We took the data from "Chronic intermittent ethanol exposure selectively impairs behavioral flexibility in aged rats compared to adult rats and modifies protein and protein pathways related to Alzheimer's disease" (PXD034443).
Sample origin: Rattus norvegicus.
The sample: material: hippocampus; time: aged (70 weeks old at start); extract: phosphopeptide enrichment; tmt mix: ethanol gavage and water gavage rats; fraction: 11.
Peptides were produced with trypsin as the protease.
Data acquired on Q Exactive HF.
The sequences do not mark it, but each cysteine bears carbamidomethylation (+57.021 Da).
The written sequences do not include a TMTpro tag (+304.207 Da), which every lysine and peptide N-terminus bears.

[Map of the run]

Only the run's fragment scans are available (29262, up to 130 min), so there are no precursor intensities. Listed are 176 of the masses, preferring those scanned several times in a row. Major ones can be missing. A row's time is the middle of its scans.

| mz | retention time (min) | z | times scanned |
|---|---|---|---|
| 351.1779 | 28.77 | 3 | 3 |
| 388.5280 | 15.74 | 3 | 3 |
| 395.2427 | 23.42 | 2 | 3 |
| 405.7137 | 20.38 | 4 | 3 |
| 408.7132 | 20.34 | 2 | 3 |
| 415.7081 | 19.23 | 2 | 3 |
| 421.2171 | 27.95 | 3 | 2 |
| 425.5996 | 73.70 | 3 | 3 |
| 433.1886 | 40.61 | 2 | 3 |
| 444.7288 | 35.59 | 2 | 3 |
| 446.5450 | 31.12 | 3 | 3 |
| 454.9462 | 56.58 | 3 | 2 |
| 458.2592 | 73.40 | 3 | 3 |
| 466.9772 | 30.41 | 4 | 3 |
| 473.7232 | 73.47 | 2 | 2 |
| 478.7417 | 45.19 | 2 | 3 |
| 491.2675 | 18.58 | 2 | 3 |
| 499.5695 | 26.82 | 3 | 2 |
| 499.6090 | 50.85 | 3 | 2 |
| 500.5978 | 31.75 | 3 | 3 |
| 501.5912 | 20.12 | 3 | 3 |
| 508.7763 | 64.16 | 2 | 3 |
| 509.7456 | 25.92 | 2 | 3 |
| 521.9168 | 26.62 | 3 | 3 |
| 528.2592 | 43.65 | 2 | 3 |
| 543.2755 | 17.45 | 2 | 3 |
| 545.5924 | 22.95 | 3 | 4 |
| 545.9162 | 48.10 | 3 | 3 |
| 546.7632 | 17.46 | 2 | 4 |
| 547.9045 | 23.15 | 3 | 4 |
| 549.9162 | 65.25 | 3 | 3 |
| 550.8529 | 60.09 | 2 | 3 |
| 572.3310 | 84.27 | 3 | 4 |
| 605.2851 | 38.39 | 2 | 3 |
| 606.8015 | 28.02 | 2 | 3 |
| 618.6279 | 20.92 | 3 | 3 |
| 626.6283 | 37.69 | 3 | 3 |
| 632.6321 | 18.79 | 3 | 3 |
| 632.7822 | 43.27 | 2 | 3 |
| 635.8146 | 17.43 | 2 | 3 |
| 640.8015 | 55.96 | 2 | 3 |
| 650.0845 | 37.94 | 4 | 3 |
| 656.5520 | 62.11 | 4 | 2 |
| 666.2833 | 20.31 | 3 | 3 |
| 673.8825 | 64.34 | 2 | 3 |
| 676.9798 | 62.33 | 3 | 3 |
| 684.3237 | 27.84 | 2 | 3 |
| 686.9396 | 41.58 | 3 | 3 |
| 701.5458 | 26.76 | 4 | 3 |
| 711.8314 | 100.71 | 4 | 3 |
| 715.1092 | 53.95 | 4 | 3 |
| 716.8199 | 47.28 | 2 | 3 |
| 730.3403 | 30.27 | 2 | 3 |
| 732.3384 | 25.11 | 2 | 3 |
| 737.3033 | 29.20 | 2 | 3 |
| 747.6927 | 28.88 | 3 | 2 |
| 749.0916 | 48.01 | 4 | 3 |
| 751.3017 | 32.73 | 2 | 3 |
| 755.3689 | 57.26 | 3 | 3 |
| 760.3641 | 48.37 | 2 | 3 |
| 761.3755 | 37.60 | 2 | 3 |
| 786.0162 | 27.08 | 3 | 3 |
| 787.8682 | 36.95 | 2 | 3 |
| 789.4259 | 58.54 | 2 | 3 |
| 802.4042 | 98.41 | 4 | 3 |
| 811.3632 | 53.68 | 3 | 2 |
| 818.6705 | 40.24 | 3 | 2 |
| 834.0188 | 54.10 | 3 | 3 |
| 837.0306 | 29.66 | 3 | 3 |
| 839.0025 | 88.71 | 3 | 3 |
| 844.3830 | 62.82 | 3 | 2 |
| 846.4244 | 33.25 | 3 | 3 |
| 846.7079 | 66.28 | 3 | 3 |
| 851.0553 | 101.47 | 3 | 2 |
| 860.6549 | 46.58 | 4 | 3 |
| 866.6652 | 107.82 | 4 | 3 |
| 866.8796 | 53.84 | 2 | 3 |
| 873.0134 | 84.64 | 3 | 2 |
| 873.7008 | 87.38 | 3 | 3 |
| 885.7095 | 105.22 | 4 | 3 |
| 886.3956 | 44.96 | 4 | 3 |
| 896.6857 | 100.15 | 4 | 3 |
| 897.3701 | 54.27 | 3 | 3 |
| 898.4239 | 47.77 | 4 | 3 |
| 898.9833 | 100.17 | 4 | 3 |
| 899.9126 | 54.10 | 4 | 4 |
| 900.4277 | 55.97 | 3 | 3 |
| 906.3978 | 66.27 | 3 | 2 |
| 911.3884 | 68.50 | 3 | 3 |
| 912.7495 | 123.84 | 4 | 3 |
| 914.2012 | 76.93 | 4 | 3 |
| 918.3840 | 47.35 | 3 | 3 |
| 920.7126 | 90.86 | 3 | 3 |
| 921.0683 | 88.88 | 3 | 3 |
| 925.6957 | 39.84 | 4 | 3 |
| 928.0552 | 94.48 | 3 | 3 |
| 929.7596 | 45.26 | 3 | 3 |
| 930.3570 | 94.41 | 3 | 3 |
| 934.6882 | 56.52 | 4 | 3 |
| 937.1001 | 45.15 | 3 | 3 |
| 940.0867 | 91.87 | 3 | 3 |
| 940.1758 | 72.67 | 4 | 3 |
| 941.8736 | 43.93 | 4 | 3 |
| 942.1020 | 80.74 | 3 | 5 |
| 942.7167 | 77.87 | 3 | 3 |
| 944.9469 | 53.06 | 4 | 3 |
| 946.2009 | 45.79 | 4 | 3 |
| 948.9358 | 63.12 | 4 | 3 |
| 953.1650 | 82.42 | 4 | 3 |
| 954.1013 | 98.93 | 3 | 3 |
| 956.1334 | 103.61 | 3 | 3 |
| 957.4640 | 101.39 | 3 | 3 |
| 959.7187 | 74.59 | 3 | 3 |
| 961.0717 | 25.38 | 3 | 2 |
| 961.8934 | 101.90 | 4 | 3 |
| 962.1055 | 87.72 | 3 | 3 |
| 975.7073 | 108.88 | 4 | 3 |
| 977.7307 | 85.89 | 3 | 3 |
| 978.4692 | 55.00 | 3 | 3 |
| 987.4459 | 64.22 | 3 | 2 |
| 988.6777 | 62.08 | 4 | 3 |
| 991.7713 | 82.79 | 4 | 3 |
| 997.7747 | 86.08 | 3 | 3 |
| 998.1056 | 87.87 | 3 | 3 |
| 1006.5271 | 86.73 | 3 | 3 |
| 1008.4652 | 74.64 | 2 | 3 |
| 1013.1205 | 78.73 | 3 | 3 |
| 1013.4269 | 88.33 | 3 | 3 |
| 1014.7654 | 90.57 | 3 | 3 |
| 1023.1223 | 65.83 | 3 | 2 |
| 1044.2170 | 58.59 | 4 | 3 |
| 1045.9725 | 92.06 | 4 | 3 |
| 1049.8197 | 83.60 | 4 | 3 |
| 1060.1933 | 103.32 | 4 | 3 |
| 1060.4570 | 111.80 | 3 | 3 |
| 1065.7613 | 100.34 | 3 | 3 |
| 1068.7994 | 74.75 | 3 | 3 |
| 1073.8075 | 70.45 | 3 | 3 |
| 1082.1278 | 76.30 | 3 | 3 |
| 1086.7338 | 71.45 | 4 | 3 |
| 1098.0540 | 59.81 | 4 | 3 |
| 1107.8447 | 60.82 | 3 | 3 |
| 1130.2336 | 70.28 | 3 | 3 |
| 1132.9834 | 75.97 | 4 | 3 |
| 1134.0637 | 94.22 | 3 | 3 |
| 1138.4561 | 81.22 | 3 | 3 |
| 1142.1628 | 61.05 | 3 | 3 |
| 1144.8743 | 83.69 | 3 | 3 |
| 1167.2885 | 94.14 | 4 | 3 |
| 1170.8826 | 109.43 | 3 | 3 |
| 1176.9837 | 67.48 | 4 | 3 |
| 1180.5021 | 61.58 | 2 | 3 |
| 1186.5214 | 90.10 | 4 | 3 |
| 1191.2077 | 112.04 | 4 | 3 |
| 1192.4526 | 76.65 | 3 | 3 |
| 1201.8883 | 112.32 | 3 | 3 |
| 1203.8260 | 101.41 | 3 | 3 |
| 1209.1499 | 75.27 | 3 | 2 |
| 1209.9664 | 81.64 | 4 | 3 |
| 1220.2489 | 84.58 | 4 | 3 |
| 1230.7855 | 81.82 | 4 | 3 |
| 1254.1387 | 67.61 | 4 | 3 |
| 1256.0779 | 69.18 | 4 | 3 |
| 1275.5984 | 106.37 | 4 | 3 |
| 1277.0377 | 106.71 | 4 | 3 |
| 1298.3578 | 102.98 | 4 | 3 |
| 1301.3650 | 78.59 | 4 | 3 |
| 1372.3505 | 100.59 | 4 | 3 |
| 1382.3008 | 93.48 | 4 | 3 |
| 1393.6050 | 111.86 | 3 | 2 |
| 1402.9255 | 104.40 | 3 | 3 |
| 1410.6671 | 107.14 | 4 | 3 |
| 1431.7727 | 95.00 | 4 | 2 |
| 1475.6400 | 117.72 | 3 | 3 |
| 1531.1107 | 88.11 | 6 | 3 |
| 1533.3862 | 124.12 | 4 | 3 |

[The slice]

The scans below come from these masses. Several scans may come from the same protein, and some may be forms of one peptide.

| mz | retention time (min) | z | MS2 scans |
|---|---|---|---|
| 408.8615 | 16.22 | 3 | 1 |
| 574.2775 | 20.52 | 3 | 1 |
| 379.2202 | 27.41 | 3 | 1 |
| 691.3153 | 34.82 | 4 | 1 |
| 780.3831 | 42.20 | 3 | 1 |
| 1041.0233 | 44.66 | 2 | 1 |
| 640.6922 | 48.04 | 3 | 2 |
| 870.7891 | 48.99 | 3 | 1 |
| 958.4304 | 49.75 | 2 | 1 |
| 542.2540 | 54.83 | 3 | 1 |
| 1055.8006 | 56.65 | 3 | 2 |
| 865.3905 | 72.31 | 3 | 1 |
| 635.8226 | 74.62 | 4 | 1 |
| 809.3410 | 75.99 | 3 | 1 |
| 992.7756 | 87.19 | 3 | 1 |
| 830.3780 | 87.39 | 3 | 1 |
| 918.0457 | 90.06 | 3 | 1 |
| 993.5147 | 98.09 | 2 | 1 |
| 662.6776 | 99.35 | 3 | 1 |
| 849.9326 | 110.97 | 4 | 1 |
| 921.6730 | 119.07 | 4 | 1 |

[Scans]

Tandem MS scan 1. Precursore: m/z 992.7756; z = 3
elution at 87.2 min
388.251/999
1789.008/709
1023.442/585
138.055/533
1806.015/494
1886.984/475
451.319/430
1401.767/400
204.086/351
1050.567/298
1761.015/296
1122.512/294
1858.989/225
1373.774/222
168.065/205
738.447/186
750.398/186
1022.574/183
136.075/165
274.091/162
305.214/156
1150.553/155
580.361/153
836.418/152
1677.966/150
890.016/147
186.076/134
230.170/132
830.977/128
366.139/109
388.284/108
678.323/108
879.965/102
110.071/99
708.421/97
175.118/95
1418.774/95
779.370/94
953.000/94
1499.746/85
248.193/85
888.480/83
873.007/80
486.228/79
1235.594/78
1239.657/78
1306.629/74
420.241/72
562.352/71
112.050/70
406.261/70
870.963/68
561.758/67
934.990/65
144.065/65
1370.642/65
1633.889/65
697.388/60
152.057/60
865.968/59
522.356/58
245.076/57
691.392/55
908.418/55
Candidate sequences:
1) DEETEDVLASNGYES(ph)DEQEK isolated at M+1 [0.85]
2) DEETEDVLAS(ph)NGYESDEQEK isolated at M+1 [0.05]
Same sequence; the site is what is uncertain.
Source protein: Syndetin (Vps50, F1LSG8)
Identified fragments under the best match: [(1023.442, "b6"), (451.319, "y1"), (1122.512, "b7"), (136.075, "Y immonium"), (305.214, "whole tag"), (1150.553, "y7-H3PO4"), (580.361, "y2"), (678.323, "b3"), (708.421, "y3"), (779.370, "b4"), (1235.594, "b8"), (1306.629, "b9"), (420.241, "b1"), (562.352, "y2-H2O"), (1370.642, "y9-H3PO4"), (691.392, "y3-NH3"), (908.418, "b5")]

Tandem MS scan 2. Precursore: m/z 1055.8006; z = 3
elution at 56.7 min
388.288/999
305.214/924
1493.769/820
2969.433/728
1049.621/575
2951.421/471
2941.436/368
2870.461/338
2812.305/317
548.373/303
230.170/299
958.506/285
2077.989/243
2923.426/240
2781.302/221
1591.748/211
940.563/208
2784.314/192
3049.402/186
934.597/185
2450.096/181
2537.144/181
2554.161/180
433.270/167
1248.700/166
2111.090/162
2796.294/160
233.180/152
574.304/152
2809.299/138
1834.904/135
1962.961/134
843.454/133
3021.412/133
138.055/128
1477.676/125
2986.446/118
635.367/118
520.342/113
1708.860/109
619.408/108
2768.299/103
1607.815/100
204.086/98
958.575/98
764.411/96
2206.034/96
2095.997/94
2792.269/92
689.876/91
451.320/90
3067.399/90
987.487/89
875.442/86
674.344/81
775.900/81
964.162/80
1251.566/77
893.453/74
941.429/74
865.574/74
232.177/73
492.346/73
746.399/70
Candidate sequences: not identified

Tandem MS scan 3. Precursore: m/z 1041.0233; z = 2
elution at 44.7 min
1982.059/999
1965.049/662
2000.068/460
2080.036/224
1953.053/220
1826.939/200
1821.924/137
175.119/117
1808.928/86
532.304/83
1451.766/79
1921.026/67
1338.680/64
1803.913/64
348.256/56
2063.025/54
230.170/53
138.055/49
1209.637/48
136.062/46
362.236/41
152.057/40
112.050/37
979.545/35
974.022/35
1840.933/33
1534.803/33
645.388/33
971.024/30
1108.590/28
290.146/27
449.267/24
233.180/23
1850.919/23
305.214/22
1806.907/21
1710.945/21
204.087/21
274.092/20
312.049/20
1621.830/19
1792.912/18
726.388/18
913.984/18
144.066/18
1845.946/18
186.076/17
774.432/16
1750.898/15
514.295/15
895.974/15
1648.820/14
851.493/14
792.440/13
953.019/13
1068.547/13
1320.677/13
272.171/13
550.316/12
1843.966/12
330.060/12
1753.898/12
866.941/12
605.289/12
Candidate sequences:
1) GST(ph)IETEQKEDR [0.98]
Source protein: ENAH, actin regulator (Enah, A0A8I6GMP8)
Identified fragments: [(175.119, "y1"), (532.304, "b3-H3PO4"), (1451.766, "y9"), (1338.680, "y8"), (1209.637, "y7"), (362.236, "b1"), (979.545, "y5"), (1534.803, "y10-H3PO4"), (645.388, "b4-H3PO4"), (1108.590, "y6"), (290.146, "y2"), (449.267, "b2"), (305.214, "whole tag"), (1621.830, "y11-H3PO4"), (726.388, "y9++"), (774.432, "b5-H3PO4"), (851.493, "y4"), (1320.677, "y8-H2O")]

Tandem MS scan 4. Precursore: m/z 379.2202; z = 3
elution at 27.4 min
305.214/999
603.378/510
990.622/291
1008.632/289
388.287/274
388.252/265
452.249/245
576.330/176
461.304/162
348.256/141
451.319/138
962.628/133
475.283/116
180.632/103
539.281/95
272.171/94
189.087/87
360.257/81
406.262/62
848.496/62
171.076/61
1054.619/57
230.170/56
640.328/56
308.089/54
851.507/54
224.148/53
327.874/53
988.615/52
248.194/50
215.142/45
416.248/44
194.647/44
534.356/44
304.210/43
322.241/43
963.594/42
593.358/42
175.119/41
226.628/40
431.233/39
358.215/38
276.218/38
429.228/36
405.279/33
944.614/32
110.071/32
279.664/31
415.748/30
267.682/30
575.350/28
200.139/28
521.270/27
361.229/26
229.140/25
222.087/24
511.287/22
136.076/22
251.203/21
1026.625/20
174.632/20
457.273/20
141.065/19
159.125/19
Candidate sequences:
1) M(ox)LIGEPR [0.90]
Source protein: Cleavage stimulation factor subunit 2, tau variant (Cstf2t, A0ABK0L6W5)
Identified fragments: [(305.214, "whole tag"), (452.249, "b1"), (272.171, "y2"), (175.119, "y1")]

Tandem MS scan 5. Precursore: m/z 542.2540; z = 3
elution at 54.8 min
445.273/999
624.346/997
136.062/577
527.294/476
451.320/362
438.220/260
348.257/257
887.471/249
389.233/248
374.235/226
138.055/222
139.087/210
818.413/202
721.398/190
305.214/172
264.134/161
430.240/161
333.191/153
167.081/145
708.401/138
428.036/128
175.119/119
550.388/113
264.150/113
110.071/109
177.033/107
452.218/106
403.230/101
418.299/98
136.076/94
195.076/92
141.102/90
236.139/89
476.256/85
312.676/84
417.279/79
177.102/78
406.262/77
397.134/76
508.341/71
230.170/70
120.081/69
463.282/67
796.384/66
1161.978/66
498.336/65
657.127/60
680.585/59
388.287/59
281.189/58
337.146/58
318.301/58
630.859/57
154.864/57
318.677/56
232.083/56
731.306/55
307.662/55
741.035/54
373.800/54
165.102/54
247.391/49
Candidate sequences:
1) S(ph)APPS(ph)PPPPGTR [0.99]
Source protein: G-protein-signaling modulator 3 (Gpsm3, Q6MG88)
Identified fragments: [(445.273, "b2-H3PO4"), (624.346, "y6"), (527.294, "y5"), (887.471, "y9-H3PO4"), (721.398, "y7"), (305.214, "whole tag"), (430.240, "y4"), (333.191, "y3"), (175.119, "y1"), (264.150, "y5++"), (312.676, "y6++")]

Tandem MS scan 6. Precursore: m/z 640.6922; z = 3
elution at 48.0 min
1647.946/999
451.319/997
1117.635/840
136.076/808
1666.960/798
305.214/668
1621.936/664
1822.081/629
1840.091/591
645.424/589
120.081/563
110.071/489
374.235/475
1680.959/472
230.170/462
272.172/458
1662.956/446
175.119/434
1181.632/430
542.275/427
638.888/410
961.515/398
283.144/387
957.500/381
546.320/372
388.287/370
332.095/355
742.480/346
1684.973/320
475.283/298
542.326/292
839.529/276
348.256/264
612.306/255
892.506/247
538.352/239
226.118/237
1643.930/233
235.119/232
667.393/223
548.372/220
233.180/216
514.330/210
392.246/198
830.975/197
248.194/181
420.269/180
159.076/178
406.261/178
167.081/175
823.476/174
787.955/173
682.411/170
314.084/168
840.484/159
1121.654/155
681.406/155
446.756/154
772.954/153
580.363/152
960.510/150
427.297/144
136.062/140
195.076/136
Candidate sequences:
1) TS(ph)APPSRPPPPK [0.98]
Source protein: Bridging integrator 2 (Bin2, Q68FR2)
Identified fragments: [(451.319, "y1"), (305.214, "whole tag"), (645.424, "y3"), (638.888, "y9++"), (546.320, "b3-H3PO4"), (742.480, "y4"), (475.283, "b2-H3PO4"), (839.529, "y5"), (548.372, "y2"), (420.269, "y5++"), (406.261, "b1")]

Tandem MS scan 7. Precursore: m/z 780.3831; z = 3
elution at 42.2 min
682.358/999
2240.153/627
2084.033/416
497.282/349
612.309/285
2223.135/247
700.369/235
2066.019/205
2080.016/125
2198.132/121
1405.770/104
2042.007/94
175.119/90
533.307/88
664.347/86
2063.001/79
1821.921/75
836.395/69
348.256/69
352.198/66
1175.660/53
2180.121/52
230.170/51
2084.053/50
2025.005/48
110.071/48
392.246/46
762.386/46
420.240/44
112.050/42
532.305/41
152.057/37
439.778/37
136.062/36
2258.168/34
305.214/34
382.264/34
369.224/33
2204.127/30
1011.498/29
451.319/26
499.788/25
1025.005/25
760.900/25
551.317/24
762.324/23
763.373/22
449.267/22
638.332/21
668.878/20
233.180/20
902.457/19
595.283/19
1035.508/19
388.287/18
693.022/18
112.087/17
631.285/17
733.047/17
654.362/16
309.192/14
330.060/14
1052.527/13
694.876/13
Candidate sequences:
1) DATEDS(ph)ITEDDKRR [0.98]
Source protein: Overexpressed in colon carcinoma 1 protein homolog (P0CD96)
Identified fragments: [(1405.770, "y9-H3PO4"), (175.119, "y1"), (1821.921, "y13-H3PO4"), (836.395, "b5"), (392.246, "a1"), (420.240, "b1"), (439.778, "y4++"), (305.214, "whole tag"), (382.264, "y3++"), (760.900, "y10-H3PO4++"), (668.878, "y8++"), (112.087, "R-NH3 immonium")]

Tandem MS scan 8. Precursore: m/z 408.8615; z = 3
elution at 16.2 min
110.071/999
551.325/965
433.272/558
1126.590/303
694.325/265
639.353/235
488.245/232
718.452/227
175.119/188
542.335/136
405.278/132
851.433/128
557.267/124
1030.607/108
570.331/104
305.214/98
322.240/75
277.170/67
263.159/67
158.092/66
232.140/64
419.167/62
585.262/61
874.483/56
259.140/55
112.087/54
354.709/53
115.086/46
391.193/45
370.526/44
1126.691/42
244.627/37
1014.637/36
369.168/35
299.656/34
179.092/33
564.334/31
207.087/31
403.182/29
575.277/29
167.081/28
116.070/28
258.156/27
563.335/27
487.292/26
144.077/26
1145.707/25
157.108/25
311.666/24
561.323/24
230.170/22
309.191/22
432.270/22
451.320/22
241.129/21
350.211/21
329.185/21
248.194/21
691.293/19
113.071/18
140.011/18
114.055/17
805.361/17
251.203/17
Candidate sequences:
1) QHS(ph)PDTR [0.99]
Source protein: Membrane-associated guanylate kinase, WW and PDZ domain-containing protein 2 (Magi2, O88382)
Identified fragments: [(110.071, "H immonium"), (433.272, "b1"), (694.325, "y6-H3PO4"), (639.353, "b3-H3PO4"), (488.245, "y4"), (175.119, "y1"), (542.335, "a2"), (405.278, "a1"), (851.433, "b5-H3PO4"), (557.267, "y5-H3PO4"), (570.331, "b2"), (305.214, "whole tag"), (158.092, "y1-NH3"), (259.140, "y2-NH3"), (112.087, "R-NH3 immonium"), (391.193, "y3"), (244.627, "y4++"), (369.168, "b3++"), (403.182, "p-NH3+++"), (258.156, "y2-H2O"), (157.108, "y1-H2O")]

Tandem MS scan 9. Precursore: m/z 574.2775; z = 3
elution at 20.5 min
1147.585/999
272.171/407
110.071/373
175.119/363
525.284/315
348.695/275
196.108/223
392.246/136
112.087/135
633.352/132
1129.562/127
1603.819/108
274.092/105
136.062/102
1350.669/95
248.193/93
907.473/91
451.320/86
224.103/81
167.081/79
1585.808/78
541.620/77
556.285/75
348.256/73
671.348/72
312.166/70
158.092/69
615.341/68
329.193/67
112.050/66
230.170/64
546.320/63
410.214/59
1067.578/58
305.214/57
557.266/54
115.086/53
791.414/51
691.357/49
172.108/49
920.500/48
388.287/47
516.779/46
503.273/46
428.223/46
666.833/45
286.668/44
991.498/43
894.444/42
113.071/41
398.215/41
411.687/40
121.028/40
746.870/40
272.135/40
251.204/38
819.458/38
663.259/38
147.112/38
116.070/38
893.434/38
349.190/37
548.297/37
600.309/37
Candidate sequences:
1) SPGSVSTHHSS(ph)PR isolated at M+1 [0.85]
2) SPGSVSTHHS(ph)SPR isolated at M+1 [0.10]
Same sequence; the site is what is uncertain.
Source protein: Membrane-associated guanylate kinase, WW and PDZ domain-containing protein 2 (Magi2, O88382)
Identified fragments under the best match: [(272.171, "y2"), (110.071, "H immonium"), (175.119, "y1"), (392.246, "b1"), (112.087, "R-NH3 immonium"), (633.352, "b4"), (1350.669, "b11-H3PO4"), (158.092, "y1-NH3"), (615.341, "b4-H2O"), (546.320, "b3"), (305.214, "whole tag"), (920.500, "b7"), (428.223, "y4-H3PO4"), (819.458, "b6"), (663.259, "y5")]

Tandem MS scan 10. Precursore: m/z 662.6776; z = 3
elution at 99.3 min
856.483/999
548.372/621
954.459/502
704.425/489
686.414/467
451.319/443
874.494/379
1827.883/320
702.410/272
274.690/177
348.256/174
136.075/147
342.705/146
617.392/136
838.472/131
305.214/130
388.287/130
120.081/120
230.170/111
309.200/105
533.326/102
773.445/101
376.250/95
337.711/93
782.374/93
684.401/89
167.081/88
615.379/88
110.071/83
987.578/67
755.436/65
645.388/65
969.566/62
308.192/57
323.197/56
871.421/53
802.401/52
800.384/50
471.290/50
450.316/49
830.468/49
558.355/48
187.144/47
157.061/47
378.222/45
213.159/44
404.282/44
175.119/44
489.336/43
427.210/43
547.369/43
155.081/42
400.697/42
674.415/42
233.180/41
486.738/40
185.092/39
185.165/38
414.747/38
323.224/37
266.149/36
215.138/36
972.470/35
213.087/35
Candidate sequences:
1) ALS(ph)GSATLVSS(ph)PK [0.98]
Source protein: Transmembrane and coiled-coil domain family 2 (Tmcc2, D3ZE26)
Identified fragments: [(548.372, "y2"), (954.459, "b7-H2O"), (704.425, "y4-H3PO4"), (451.319, "y1"), (874.494, "b7-H3PO4"), (702.410, "b5-H3PO4"), (274.690, "y2++"), (348.256, "a1"), (617.392, "y3-H3PO4"), (305.214, "whole tag"), (309.200, "y3-H3PO4++"), (773.445, "b6-H3PO4"), (376.250, "b1"), (782.374, "b5-H2O"), (615.379, "b4-H3PO4"), (987.578, "b8-H3PO4"), (871.421, "b6"), (802.401, "y4"), (800.384, "b5"), (558.355, "b3-H3PO4"), (187.144, "internal TL-CO"), (213.159, "internal LV"), (489.336, "b2"), (185.165, "internal LV-CO"), (215.138, "internal TL"), (972.470, "b7")]

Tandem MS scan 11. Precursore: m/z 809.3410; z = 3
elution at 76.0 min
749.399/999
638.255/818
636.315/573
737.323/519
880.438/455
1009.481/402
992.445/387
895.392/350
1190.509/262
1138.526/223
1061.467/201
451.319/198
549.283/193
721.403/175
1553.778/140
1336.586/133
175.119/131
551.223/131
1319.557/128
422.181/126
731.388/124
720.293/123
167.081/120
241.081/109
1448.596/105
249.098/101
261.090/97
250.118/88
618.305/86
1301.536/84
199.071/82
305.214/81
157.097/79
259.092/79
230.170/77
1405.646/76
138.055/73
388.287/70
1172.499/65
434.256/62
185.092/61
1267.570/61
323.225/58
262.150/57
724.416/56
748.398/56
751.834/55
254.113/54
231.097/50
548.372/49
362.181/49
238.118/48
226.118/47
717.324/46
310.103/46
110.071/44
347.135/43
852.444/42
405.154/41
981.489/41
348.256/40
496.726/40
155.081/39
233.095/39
Candidate sequences:
1) EDSIMEEES(ph)PSAVSECSR [0.99]
Source protein: E3 ubiquitin-protein ligase (Ubr1, D5MTG9)
Identified fragments: [(749.399, "b4"), (638.255, "y5"), (636.315, "b3"), (737.323, "y6"), (880.438, "b5"), (1009.481, "b6"), (992.445, "y9"), (895.392, "y8"), (1190.509, "y11-H3PO4"), (1138.526, "b7"), (1061.467, "y10-H3PO4"), (549.283, "b2"), (721.403, "a4"), (1336.586, "b9-H3PO4"), (175.119, "y1"), (551.223, "y4"), (1319.557, "y12-H3PO4"), (422.181, "y3"), (731.388, "b4-H2O"), (720.293, "y6-NH3"), (167.081, "internal PS-H2O"), (241.081, "internal EE-H2O"), (1448.596, "y13-H3PO4"), (261.090, "internal ME"), (618.305, "b3-H2O"), (305.214, "whole tag"), (157.097, "internal PS-CO"), (259.092, "internal EE"), (434.256, "b1"), (185.092, "internal PS"), (1267.570, "b8"), (262.150, "y2"), (231.097, "internal EE-CO"), (852.444, "a5"), (405.154, "y3-NH3"), (981.489, "a6"), (496.726, "y9++"), (233.095, "internal ME-CO")]

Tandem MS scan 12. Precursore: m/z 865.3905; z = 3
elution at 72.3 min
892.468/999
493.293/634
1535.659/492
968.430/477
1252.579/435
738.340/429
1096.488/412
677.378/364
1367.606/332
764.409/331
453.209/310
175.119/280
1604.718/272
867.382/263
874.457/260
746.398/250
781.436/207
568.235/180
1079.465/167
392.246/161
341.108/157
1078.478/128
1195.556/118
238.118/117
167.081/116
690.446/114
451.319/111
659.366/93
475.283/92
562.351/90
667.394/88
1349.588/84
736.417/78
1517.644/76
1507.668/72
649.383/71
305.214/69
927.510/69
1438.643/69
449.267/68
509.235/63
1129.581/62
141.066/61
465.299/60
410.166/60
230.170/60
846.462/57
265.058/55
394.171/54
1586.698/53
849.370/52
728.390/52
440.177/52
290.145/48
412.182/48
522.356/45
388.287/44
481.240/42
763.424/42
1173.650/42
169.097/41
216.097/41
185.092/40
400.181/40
Candidate sequences:
1) STPSSQPS(ph)AN(deam)GVQTEGLDYDR [0.90]
Source protein: ENAH, actin regulator (Enah, A0A8I6GMP8)
Identified fragments: [(892.468, "b6"), (493.293, "b2"), (968.430, "y8"), (1252.579, "y11"), (738.340, "y6"), (1096.488, "y9"), (677.378, "b4"), (1367.606, "y12"), (764.409, "b5"), (453.209, "y3"), (175.119, "y1"), (1604.718, "y15-H3PO4"), (867.382, "y7"), (874.457, "b6-H2O"), (746.398, "b5-H2O"), (568.235, "y4"), (1079.465, "y9-NH3"), (392.246, "b1"), (1078.478, "y9-H2O"), (1195.556, "y10"), (167.081, "internal PS-H2O"), (659.366, "b4-H2O"), (475.283, "b2-H2O"), (562.351, "a3"), (1349.588, "y12-H2O"), (736.417, "a5"), (1507.668, "y14-H3PO4"), (649.383, "a4"), (305.214, "whole tag"), (1438.643, "y13"), (1129.581, "b9-H3PO4"), (465.299, "a2"), (265.058, "internal PS(ph)"), (849.370, "y7-H2O"), (290.145, "y2"), (216.097, "internal SQ"), (185.092, "internal PS"), (400.181, "internal PSSQ")]

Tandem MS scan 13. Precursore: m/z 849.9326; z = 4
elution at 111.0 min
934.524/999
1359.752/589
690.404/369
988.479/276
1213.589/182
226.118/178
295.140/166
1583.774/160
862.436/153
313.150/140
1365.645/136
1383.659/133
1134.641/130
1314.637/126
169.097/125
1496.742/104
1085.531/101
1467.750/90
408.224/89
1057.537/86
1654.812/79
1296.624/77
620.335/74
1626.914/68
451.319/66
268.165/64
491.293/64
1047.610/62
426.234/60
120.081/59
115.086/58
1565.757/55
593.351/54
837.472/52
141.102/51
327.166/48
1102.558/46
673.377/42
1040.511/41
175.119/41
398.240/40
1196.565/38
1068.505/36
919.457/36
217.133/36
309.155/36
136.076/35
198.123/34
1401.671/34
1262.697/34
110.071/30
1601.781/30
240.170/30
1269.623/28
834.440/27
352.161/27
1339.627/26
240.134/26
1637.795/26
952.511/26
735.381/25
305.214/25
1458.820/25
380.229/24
Candidate sequences:
1) WENQGS(ph)PQTSLSAPAVPQSLPFPPALHR [0.98]
Source protein: Membrane-associated guanylate kinase, WW and PDZ domain-containing protein 2 (Magi2, O88382)
Identified fragments: [(934.524, "y8"), (1359.752, "y12"), (690.404, "y6"), (988.479, "b6-H3PO4"), (1213.589, "b8-H3PO4"), (226.118, "internal PQ"), (295.140, "internal PQS-H2O"), (862.436, "b4"), (313.150, "internal PQS"), (1134.641, "y10"), (1314.637, "b9-H3PO4"), (169.097, "internal AP"), (1085.531, "b7-H3PO4"), (620.335, "b2"), (1626.914, "y15"), (268.165, "internal PAV"), (491.293, "b1"), (1047.610, "y9"), (426.234, "internal PQSL"), (120.081, "F immonium"), (593.351, "y5"), (837.472, "y7"), (141.102, "internal AP-CO"), (327.166, "internal PQT"), (673.377, "y6-NH3"), (175.119, "y1"), (919.457, "b5"), (309.155, "internal PQT-H2O"), (198.123, "internal PQ-CO"), (1401.671, "b10-H3PO4"), (1262.697, "y11"), (110.071, "H immonium"), (1601.781, "b12-H3PO4"), (834.440, "a4"), (240.134, "internal APA"), (305.214, "whole tag"), (1458.820, "y13")]

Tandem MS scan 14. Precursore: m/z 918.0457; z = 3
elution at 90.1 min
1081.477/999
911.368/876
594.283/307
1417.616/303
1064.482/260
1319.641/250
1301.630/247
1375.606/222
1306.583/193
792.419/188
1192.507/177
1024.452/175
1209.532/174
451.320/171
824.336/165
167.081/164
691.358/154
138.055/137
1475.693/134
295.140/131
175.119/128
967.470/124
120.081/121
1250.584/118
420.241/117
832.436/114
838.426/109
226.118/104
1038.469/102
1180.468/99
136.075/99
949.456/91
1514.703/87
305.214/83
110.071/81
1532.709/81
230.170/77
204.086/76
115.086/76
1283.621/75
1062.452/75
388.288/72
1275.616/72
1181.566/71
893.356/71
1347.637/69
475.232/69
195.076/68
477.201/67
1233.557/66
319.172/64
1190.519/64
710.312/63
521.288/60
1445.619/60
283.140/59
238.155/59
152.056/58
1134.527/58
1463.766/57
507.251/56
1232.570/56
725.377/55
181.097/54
Candidate sequences:
1) DTTS(ph)FEDVS(ph)PQGISDDSSTGSR [0.65]
2) DTT(ph)SFEDVS(ph)PQGISDDSSTGSR [0.35]
Same sequence; the site is what is uncertain.
Source protein: Coiled coil domain containing 88A (Ccdc88a, A0ABK0LW68)
Identified fragments under the best match: [(1081.477, "y11"), (911.368, "y9"), (594.283, "y6"), (1375.606, "y14-H3PO4"), (1306.583, "y13"), (1192.507, "y12-NH3"), (1024.452, "y10"), (1209.532, "y12"), (824.336, "y8"), (691.358, "b4-H3PO4"), (175.119, "y1"), (967.470, "b6-H3PO4"), (120.081, "F immonium"), (420.241, "b1"), (838.426, "b5-H3PO4"), (226.118, "internal PQ"), (1180.468, "b7"), (305.214, "whole tag"), (1181.566, "b8-H3PO4"), (893.356, "y9-H2O"), (319.172, "y3"), (521.288, "b2"), (1445.619, "b10-H3PO4"), (283.140, "internal PQG"), (507.251, "y5")]

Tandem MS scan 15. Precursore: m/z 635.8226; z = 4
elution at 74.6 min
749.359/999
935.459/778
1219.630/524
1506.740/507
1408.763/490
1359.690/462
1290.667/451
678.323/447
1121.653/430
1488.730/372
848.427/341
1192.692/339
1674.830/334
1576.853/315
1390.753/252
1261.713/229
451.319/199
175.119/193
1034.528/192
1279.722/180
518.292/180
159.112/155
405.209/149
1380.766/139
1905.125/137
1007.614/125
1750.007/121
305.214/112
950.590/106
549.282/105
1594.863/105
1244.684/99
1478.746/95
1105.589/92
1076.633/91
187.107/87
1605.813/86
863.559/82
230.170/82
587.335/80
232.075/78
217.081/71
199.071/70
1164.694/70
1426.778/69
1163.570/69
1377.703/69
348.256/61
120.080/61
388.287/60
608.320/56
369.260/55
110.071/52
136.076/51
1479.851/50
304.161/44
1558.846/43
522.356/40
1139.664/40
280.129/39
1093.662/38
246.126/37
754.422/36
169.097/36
Candidate sequences:
1) KGS(ph)SGNASEVSVACLTER [0.70]
2) KGSS(ph)GNASEVSVACLTER [0.25]
Same sequence; the site is what is uncertain.
Source protein: Cytospin-A (Specc1l, Q2KN99)
Identified fragments under the best match: [(749.359, "y6"), (935.459, "y8"), (1219.630, "b6"), (1506.740, "b9"), (1408.763, "b9-H3PO4"), (1359.690, "b8-H2O"), (1290.667, "b7"), (678.323, "y5"), (1121.653, "b6-H3PO4"), (1488.730, "b9-H2O"), (848.427, "y7"), (1192.692, "b7-H3PO4"), (1674.830, "b11-H2O"), (175.119, "y1"), (1034.528, "y9"), (1279.722, "b8-H3PO4"), (518.292, "y4"), (159.112, "internal VS-CO"), (405.209, "y3"), (1007.614, "b5-H3PO4"), (305.214, "whole tag"), (950.590, "b4-H3PO4"), (1594.863, "b11-H3PO4"), (1478.746, "a9"), (1105.589, "b5"), (187.107, "internal VS"), (1605.813, "b10"), (863.559, "b3-H3PO4"), (232.075, "internal AC"), (217.081, "internal SE"), (199.071, "internal SE-H2O"), (1163.570, "y10"), (1377.703, "b8"), (369.260, "b1++"), (304.161, "y2"), (754.422, "b10-H3PO4++"), (169.097, "internal VS-H2O")]

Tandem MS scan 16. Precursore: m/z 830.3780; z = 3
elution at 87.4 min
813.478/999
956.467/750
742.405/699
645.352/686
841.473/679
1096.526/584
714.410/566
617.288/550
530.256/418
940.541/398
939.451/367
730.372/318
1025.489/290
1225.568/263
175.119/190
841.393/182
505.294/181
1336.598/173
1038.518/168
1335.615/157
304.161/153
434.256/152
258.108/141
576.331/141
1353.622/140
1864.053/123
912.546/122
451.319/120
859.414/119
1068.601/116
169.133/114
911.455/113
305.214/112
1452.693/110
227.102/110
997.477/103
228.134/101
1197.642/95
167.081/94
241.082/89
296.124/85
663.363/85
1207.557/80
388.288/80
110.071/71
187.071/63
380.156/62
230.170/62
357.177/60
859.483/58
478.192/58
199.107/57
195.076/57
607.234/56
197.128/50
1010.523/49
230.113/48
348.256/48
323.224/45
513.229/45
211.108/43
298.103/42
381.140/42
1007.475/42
Candidate sequences:
1) EAAS(ph)PVVQEAS(ph)PELSPEER [0.99]
Source protein: Cholesin (Chlsn, Q5I0E3)
Identified fragments: [(956.467, "y8"), (742.405, "b5-H3PO4"), (645.352, "b4-H3PO4"), (841.473, "b6-H3PO4"), (1096.526, "y10-H3PO4"), (617.288, "y5"), (530.256, "y4"), (940.541, "b7-H3PO4"), (939.451, "b6"), (730.372, "y6"), (1025.489, "y9-H3PO4"), (1225.568, "y11-H3PO4"), (175.119, "y1"), (505.294, "b2"), (1038.518, "b7"), (304.161, "y2"), (434.256, "b1"), (258.108, "internal QE"), (576.331, "b3"), (1353.622, "y12-H3PO4"), (859.414, "y7"), (1068.601, "b8-H3PO4"), (169.133, "internal PV-CO"), (911.455, "a6"), (305.214, "whole tag"), (1452.693, "y13-H3PO4"), (227.102, "internal PE"), (228.134, "internal VQ"), (1197.642, "b9-H3PO4"), (357.177, "y6-NH3++"), (199.107, "internal PE-CO"), (197.128, "internal PV"), (1010.523, "a7"), (230.113, "internal QE-CO"), (513.229, "y4-NH3")]

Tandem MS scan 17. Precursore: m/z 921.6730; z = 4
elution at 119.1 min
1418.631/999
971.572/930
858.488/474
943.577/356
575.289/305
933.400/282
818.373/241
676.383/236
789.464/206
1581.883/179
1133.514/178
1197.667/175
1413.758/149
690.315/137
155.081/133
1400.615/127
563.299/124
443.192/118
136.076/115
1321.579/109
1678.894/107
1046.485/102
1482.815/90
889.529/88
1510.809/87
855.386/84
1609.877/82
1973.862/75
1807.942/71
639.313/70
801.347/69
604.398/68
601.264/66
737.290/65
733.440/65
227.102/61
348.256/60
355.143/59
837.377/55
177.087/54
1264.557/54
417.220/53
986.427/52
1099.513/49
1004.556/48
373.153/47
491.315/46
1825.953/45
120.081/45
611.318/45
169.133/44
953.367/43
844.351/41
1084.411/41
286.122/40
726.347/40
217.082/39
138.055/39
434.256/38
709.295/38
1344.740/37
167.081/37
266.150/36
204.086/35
Candidate sequences:
1) EELIS(ph)IPEFS(ph)PVSEMIPGMSLDQN(deam)GTGNAR [0.90]
Source protein: MAP7 domain-containing protein 2 (Map7d2, D4A4L4)
Identified fragments: [(1418.631, "y14"), (971.572, "b6-H3PO4"), (858.488, "b5-H3PO4"), (575.289, "y6"), (933.400, "y9"), (818.373, "y8"), (676.383, "b3"), (789.464, "b4"), (1133.514, "y11"), (1197.667, "b8-H3PO4"), (690.315, "y7"), (155.081, "internal PG"), (1400.615, "y14-H2O"), (563.299, "b2"), (1321.579, "y13"), (1046.485, "y10"), (801.347, "y8-NH3"), (601.264, "internal PGMSLD"), (737.290, "internal PEFS(ph)PV"), (227.102, "internal PE"), (1264.557, "y12"), (417.220, "y4"), (373.153, "internal PGMS"), (120.081, "F immonium"), (286.122, "internal PGM"), (217.082, "internal SE"), (434.256, "b1"), (1344.740, "b9-H3PO4")]

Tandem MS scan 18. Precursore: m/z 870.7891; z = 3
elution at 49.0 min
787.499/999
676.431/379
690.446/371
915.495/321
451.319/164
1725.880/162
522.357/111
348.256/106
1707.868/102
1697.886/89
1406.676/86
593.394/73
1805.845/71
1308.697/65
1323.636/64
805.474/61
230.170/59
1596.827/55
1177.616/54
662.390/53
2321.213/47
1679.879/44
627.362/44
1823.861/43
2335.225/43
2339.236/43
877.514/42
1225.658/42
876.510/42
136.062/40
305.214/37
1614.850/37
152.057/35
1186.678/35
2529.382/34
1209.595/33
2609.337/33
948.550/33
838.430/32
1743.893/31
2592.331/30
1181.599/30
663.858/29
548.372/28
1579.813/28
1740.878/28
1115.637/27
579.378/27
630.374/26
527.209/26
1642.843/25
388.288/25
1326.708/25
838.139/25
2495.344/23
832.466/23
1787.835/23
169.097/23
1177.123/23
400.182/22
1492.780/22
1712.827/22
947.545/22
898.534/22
Candidate sequences:
1) NSRPSS(ph)PVNTPSSQPPAAK [0.80]
2) NSRPS(ph)SPVNTPSSQPPAAK [0.15]
Same sequence; the site is what is uncertain.
Source protein: ENAH, actin regulator (Enah, A0A8I6GMP8)
Identified fragments under the best match: [(787.499, "y5"), (690.446, "y4"), (915.495, "b6-H3PO4"), (451.319, "y1"), (1725.880, "b14-H3PO4"), (522.357, "y2"), (1406.676, "b10-H2O"), (593.394, "y3"), (1805.845, "b14-H2O"), (1323.636, "b9"), (662.390, "b3"), (1823.861, "b14"), (1225.658, "b9-H3PO4"), (305.214, "whole tag"), (1186.678, "y9"), (1209.595, "b8"), (1181.599, "a8"), (663.858, "b10-H3PO4++"), (1326.708, "b10-H3PO4"), (169.097, "internal PA"), (400.182, "internal NTPS"), (898.534, "y6-NH3")]

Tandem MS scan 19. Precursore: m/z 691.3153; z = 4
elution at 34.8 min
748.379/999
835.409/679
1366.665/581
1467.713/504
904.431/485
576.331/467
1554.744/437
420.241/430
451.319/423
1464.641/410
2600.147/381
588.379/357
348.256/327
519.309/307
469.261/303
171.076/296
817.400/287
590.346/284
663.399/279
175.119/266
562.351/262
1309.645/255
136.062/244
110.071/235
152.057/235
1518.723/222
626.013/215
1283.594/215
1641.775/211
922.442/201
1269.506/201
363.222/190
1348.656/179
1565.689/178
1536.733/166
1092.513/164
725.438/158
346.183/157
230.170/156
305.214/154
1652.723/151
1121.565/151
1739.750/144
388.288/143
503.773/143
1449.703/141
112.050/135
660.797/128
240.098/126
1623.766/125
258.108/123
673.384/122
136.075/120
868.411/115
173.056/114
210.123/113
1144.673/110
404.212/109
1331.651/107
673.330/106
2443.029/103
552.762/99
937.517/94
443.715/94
Candidate sequences:
1) DVGDGSSTSSTGSTDS(ph)PDHHK [0.99]
Source protein: Coiled-coil domain containing 85A (Ccdc85a, A0ABK0LS67)
Identified fragments: [(748.379, "b5"), (835.409, "b6"), (1366.665, "y10-H3PO4"), (1467.713, "y11-H3PO4"), (904.431, "b7-H2O"), (576.331, "b3"), (1554.744, "y12-H3PO4"), (420.241, "b1"), (451.319, "y1"), (1464.641, "y10"), (588.379, "y2"), (519.309, "b2"), (469.261, "y5++"), (817.400, "b6-H2O"), (1309.645, "y9-H3PO4"), (110.071, "H immonium"), (1641.775, "y13-H3PO4"), (922.442, "b7"), (363.222, "y3++"), (1565.689, "y11"), (1092.513, "b9-H2O"), (725.438, "y3"), (305.214, "whole tag"), (1652.723, "y12"), (1121.565, "y7-H3PO4"), (1739.750, "y13"), (503.773, "y6-H3PO4++"), (660.797, "y8++"), (173.056, "internal GD"), (552.762, "y6++"), (937.517, "y5")]

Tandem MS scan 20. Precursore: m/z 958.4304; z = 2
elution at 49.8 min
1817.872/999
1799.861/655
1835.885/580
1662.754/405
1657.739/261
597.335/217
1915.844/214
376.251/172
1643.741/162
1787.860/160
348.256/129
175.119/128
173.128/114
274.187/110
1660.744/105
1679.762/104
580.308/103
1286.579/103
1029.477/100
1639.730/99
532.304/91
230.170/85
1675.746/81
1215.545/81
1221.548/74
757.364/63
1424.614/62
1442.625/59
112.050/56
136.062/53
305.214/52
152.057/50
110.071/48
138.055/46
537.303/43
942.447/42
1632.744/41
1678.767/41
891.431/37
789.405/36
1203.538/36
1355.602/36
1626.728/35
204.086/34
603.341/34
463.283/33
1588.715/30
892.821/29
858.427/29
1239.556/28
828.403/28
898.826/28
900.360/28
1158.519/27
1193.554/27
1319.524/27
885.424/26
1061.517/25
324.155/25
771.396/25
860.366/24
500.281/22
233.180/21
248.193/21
Candidate sequences:
1) ASS(ph)AGESNACPPEVR [0.99]
Source protein: Pleckstrin homology and RhoGEF domain containing G1 (Plekhg1, A0ABK0LJM1)
Identified fragments: [(597.335, "y5"), (1915.844, "p"), (376.251, "b1"), (348.256, "a1"), (175.119, "y1"), (274.187, "y2"), (580.308, "y5-NH3"), (1286.579, "y12"), (1029.477, "y9"), (532.304, "b3-H3PO4"), (1215.545, "y11"), (1221.548, "b10-H3PO4"), (757.364, "y6"), (1442.625, "y14-H3PO4"), (305.214, "whole tag"), (942.447, "y8"), (789.405, "b6-H3PO4"), (1355.602, "y13-H3PO4"), (603.341, "b4-H3PO4"), (463.283, "b2"), (828.403, "y7"), (1158.519, "y10"), (1319.524, "b10"), (1061.517, "b9-H3PO4"), (324.155, "internal PPE"), (500.281, "y4")]

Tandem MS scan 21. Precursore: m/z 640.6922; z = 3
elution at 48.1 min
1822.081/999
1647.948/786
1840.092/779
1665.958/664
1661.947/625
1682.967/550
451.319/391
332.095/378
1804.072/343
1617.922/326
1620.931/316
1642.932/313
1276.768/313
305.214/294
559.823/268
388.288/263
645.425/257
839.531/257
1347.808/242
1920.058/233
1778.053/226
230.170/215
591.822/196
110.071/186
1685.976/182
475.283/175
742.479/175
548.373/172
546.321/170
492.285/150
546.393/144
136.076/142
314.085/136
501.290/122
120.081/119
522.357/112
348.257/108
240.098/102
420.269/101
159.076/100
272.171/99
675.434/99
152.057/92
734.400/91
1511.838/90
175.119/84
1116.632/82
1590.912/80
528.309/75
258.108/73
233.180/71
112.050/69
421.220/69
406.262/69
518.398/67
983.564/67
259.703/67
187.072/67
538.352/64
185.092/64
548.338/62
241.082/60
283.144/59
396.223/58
Same precursor as scan 6 and at about the same time. Shared peaks include scan 6's b1, y1, y2, y3, y4, y5 and y5++.
Candidate sequences:
1) TS(ph)APPSRPPPPK [0.95]
Source protein: Bridging integrator 2 (Bin2, Q68FR2)
Identified fragments: [(451.319, "y1"), (1276.768, "y9"), (305.214, "whole tag"), (645.425, "y3"), (839.531, "y5"), (1347.808, "y10"), (1920.058, "p"), (475.283, "b2-H3PO4"), (742.479, "y4"), (548.373, "y2"), (546.321, "b3-H3PO4"), (492.285, "b7-H3PO4++"), (420.269, "y5++"), (406.262, "b1"), (983.564, "b7-H3PO4")]

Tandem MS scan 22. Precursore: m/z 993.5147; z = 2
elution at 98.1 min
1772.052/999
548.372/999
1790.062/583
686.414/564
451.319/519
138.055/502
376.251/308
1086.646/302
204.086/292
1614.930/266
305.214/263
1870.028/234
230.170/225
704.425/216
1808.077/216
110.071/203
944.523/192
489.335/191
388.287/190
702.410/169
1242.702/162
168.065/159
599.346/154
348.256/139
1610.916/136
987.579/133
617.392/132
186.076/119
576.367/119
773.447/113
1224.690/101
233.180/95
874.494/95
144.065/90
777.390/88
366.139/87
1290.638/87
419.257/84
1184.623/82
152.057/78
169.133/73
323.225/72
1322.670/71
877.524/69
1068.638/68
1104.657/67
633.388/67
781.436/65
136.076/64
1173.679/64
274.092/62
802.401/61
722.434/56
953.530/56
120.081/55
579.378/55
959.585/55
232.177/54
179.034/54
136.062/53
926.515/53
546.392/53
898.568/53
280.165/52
The same neutral mass as scan 10, in a different charge state. A modification may sit on another residue here, which would move the fragments between the two sites. Shared peaks include scan 10's b1, b2, y1, y2 and y4.
Candidate sequences:
1) ALSGS(ph)ATLVSS(ph)PK [0.75]
2) ALSGSAT(ph)LVSS(ph)PK [0.25]
Same sequence; the site is what is uncertain.
Source protein: Transmembrane and coiled-coil domain family 2 (Tmcc2, D3ZE26)
Identified fragments under the best match: [(548.372, "y2"), (451.319, "y1"), (376.251, "b1"), (1086.646, "b9-H3PO4"), (305.214, "whole tag"), (704.425, "y4-H3PO4"), (944.523, "p-H3PO4++"), (489.335, "b2"), (702.410, "b5-H3PO4"), (348.256, "a1"), (987.579, "b8-H3PO4"), (617.392, "y3-H3PO4"), (576.367, "b3"), (773.447, "b6-H3PO4"), (874.494, "b7-H3PO4"), (1184.623, "b9"), (633.388, "b4"), (1173.679, "b10-H3PO4"), (802.401, "y4")]

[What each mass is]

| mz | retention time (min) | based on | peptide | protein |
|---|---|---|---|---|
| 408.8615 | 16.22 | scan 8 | QHS(ph)PDTR | Magi2 |
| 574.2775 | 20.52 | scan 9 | SPGSVSTHHSS(ph)PR isolated at M+1 (site uncertain) | Magi2 |
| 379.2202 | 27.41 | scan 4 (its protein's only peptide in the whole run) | M(ox)LIGEPR | Cstf2t (rests on one peptide) |
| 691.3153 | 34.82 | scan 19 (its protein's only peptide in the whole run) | DVGDGSSTSSTGSTDS(ph)PDHHK | Ccdc85a (rests on one peptide) |
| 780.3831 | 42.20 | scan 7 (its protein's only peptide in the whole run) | DATEDS(ph)ITEDDKRR | Overexpressed in colon carcinoma 1 protein homolog (P0CD96) (rests on one peptide) |
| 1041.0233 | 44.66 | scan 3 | GST(ph)IETEQKEDR | Enah |
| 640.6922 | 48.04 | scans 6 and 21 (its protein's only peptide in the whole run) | TS(ph)APPSRPPPPK | Bin2 (rests on one peptide) |
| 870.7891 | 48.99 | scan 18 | NSRPSS(ph)PVNTPSSQPPAAK (site uncertain) | Enah |
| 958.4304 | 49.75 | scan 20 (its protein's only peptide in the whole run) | ASS(ph)AGESNACPPEVR | Plekhg1 (rests on one peptide) |
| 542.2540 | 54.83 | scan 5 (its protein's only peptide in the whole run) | S(ph)APPS(ph)PPPPGTR | Gpsm3 (rests on one peptide) |
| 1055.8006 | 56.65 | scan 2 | unknown | - |
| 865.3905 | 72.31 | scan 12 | STPSSQPS(ph)AN(deam)GVQTEGLDYDR | Enah |
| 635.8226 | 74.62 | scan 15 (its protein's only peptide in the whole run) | KGS(ph)SGNASEVSVACLTER (site uncertain) | Specc1l (rests on one peptide) |
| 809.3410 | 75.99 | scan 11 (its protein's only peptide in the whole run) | EDSIMEEES(ph)PSAVSECSR | Ubr1 (rests on one peptide) |
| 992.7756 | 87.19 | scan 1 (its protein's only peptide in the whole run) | DEETEDVLASNGYES(ph)DEQEK isolated at M+1 (site uncertain) | Vps50 (rests on one peptide) |
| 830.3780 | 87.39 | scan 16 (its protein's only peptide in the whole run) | EAAS(ph)PVVQEAS(ph)PELSPEER | Chlsn (rests on one peptide) |
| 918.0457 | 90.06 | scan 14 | DTTS(ph)FEDVS(ph)PQGISDDSSTGSR (site uncertain) | Ccdc88a |
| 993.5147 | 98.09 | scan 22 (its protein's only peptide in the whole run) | ALSGS(ph)ATLVSS(ph)PK (site uncertain) | Tmcc2 (rests on one peptide) |
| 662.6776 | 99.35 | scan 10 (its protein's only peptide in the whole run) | ALS(ph)GSATLVSS(ph)PK | Tmcc2 (rests on one peptide) |
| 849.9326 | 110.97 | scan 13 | WENQGS(ph)PQTSLSAPAVPQSLPFPPALHR | Magi2 |
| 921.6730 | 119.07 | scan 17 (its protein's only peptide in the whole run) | EELIS(ph)IPEFS(ph)PVSEMIPGMSLDQN(deam)GTGNAR | Map7d2 (rests on one peptide) |

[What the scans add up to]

- Scans 3, 12 and 18: 3 peptides of ENAH, actin regulator (Enah, A0A8I6GMP8). These scans cover residues 356-374, 699-710 and 753-773 of its 807 residues.
- Scans 8, 9 and 13: 3 peptides of Membrane-associated guanylate kinase, WW and PDZ domain-containing protein 2 (Magi2, O88382). These scans cover residues 698-725, 875-887 and 1118-1124 of its 1277 residues.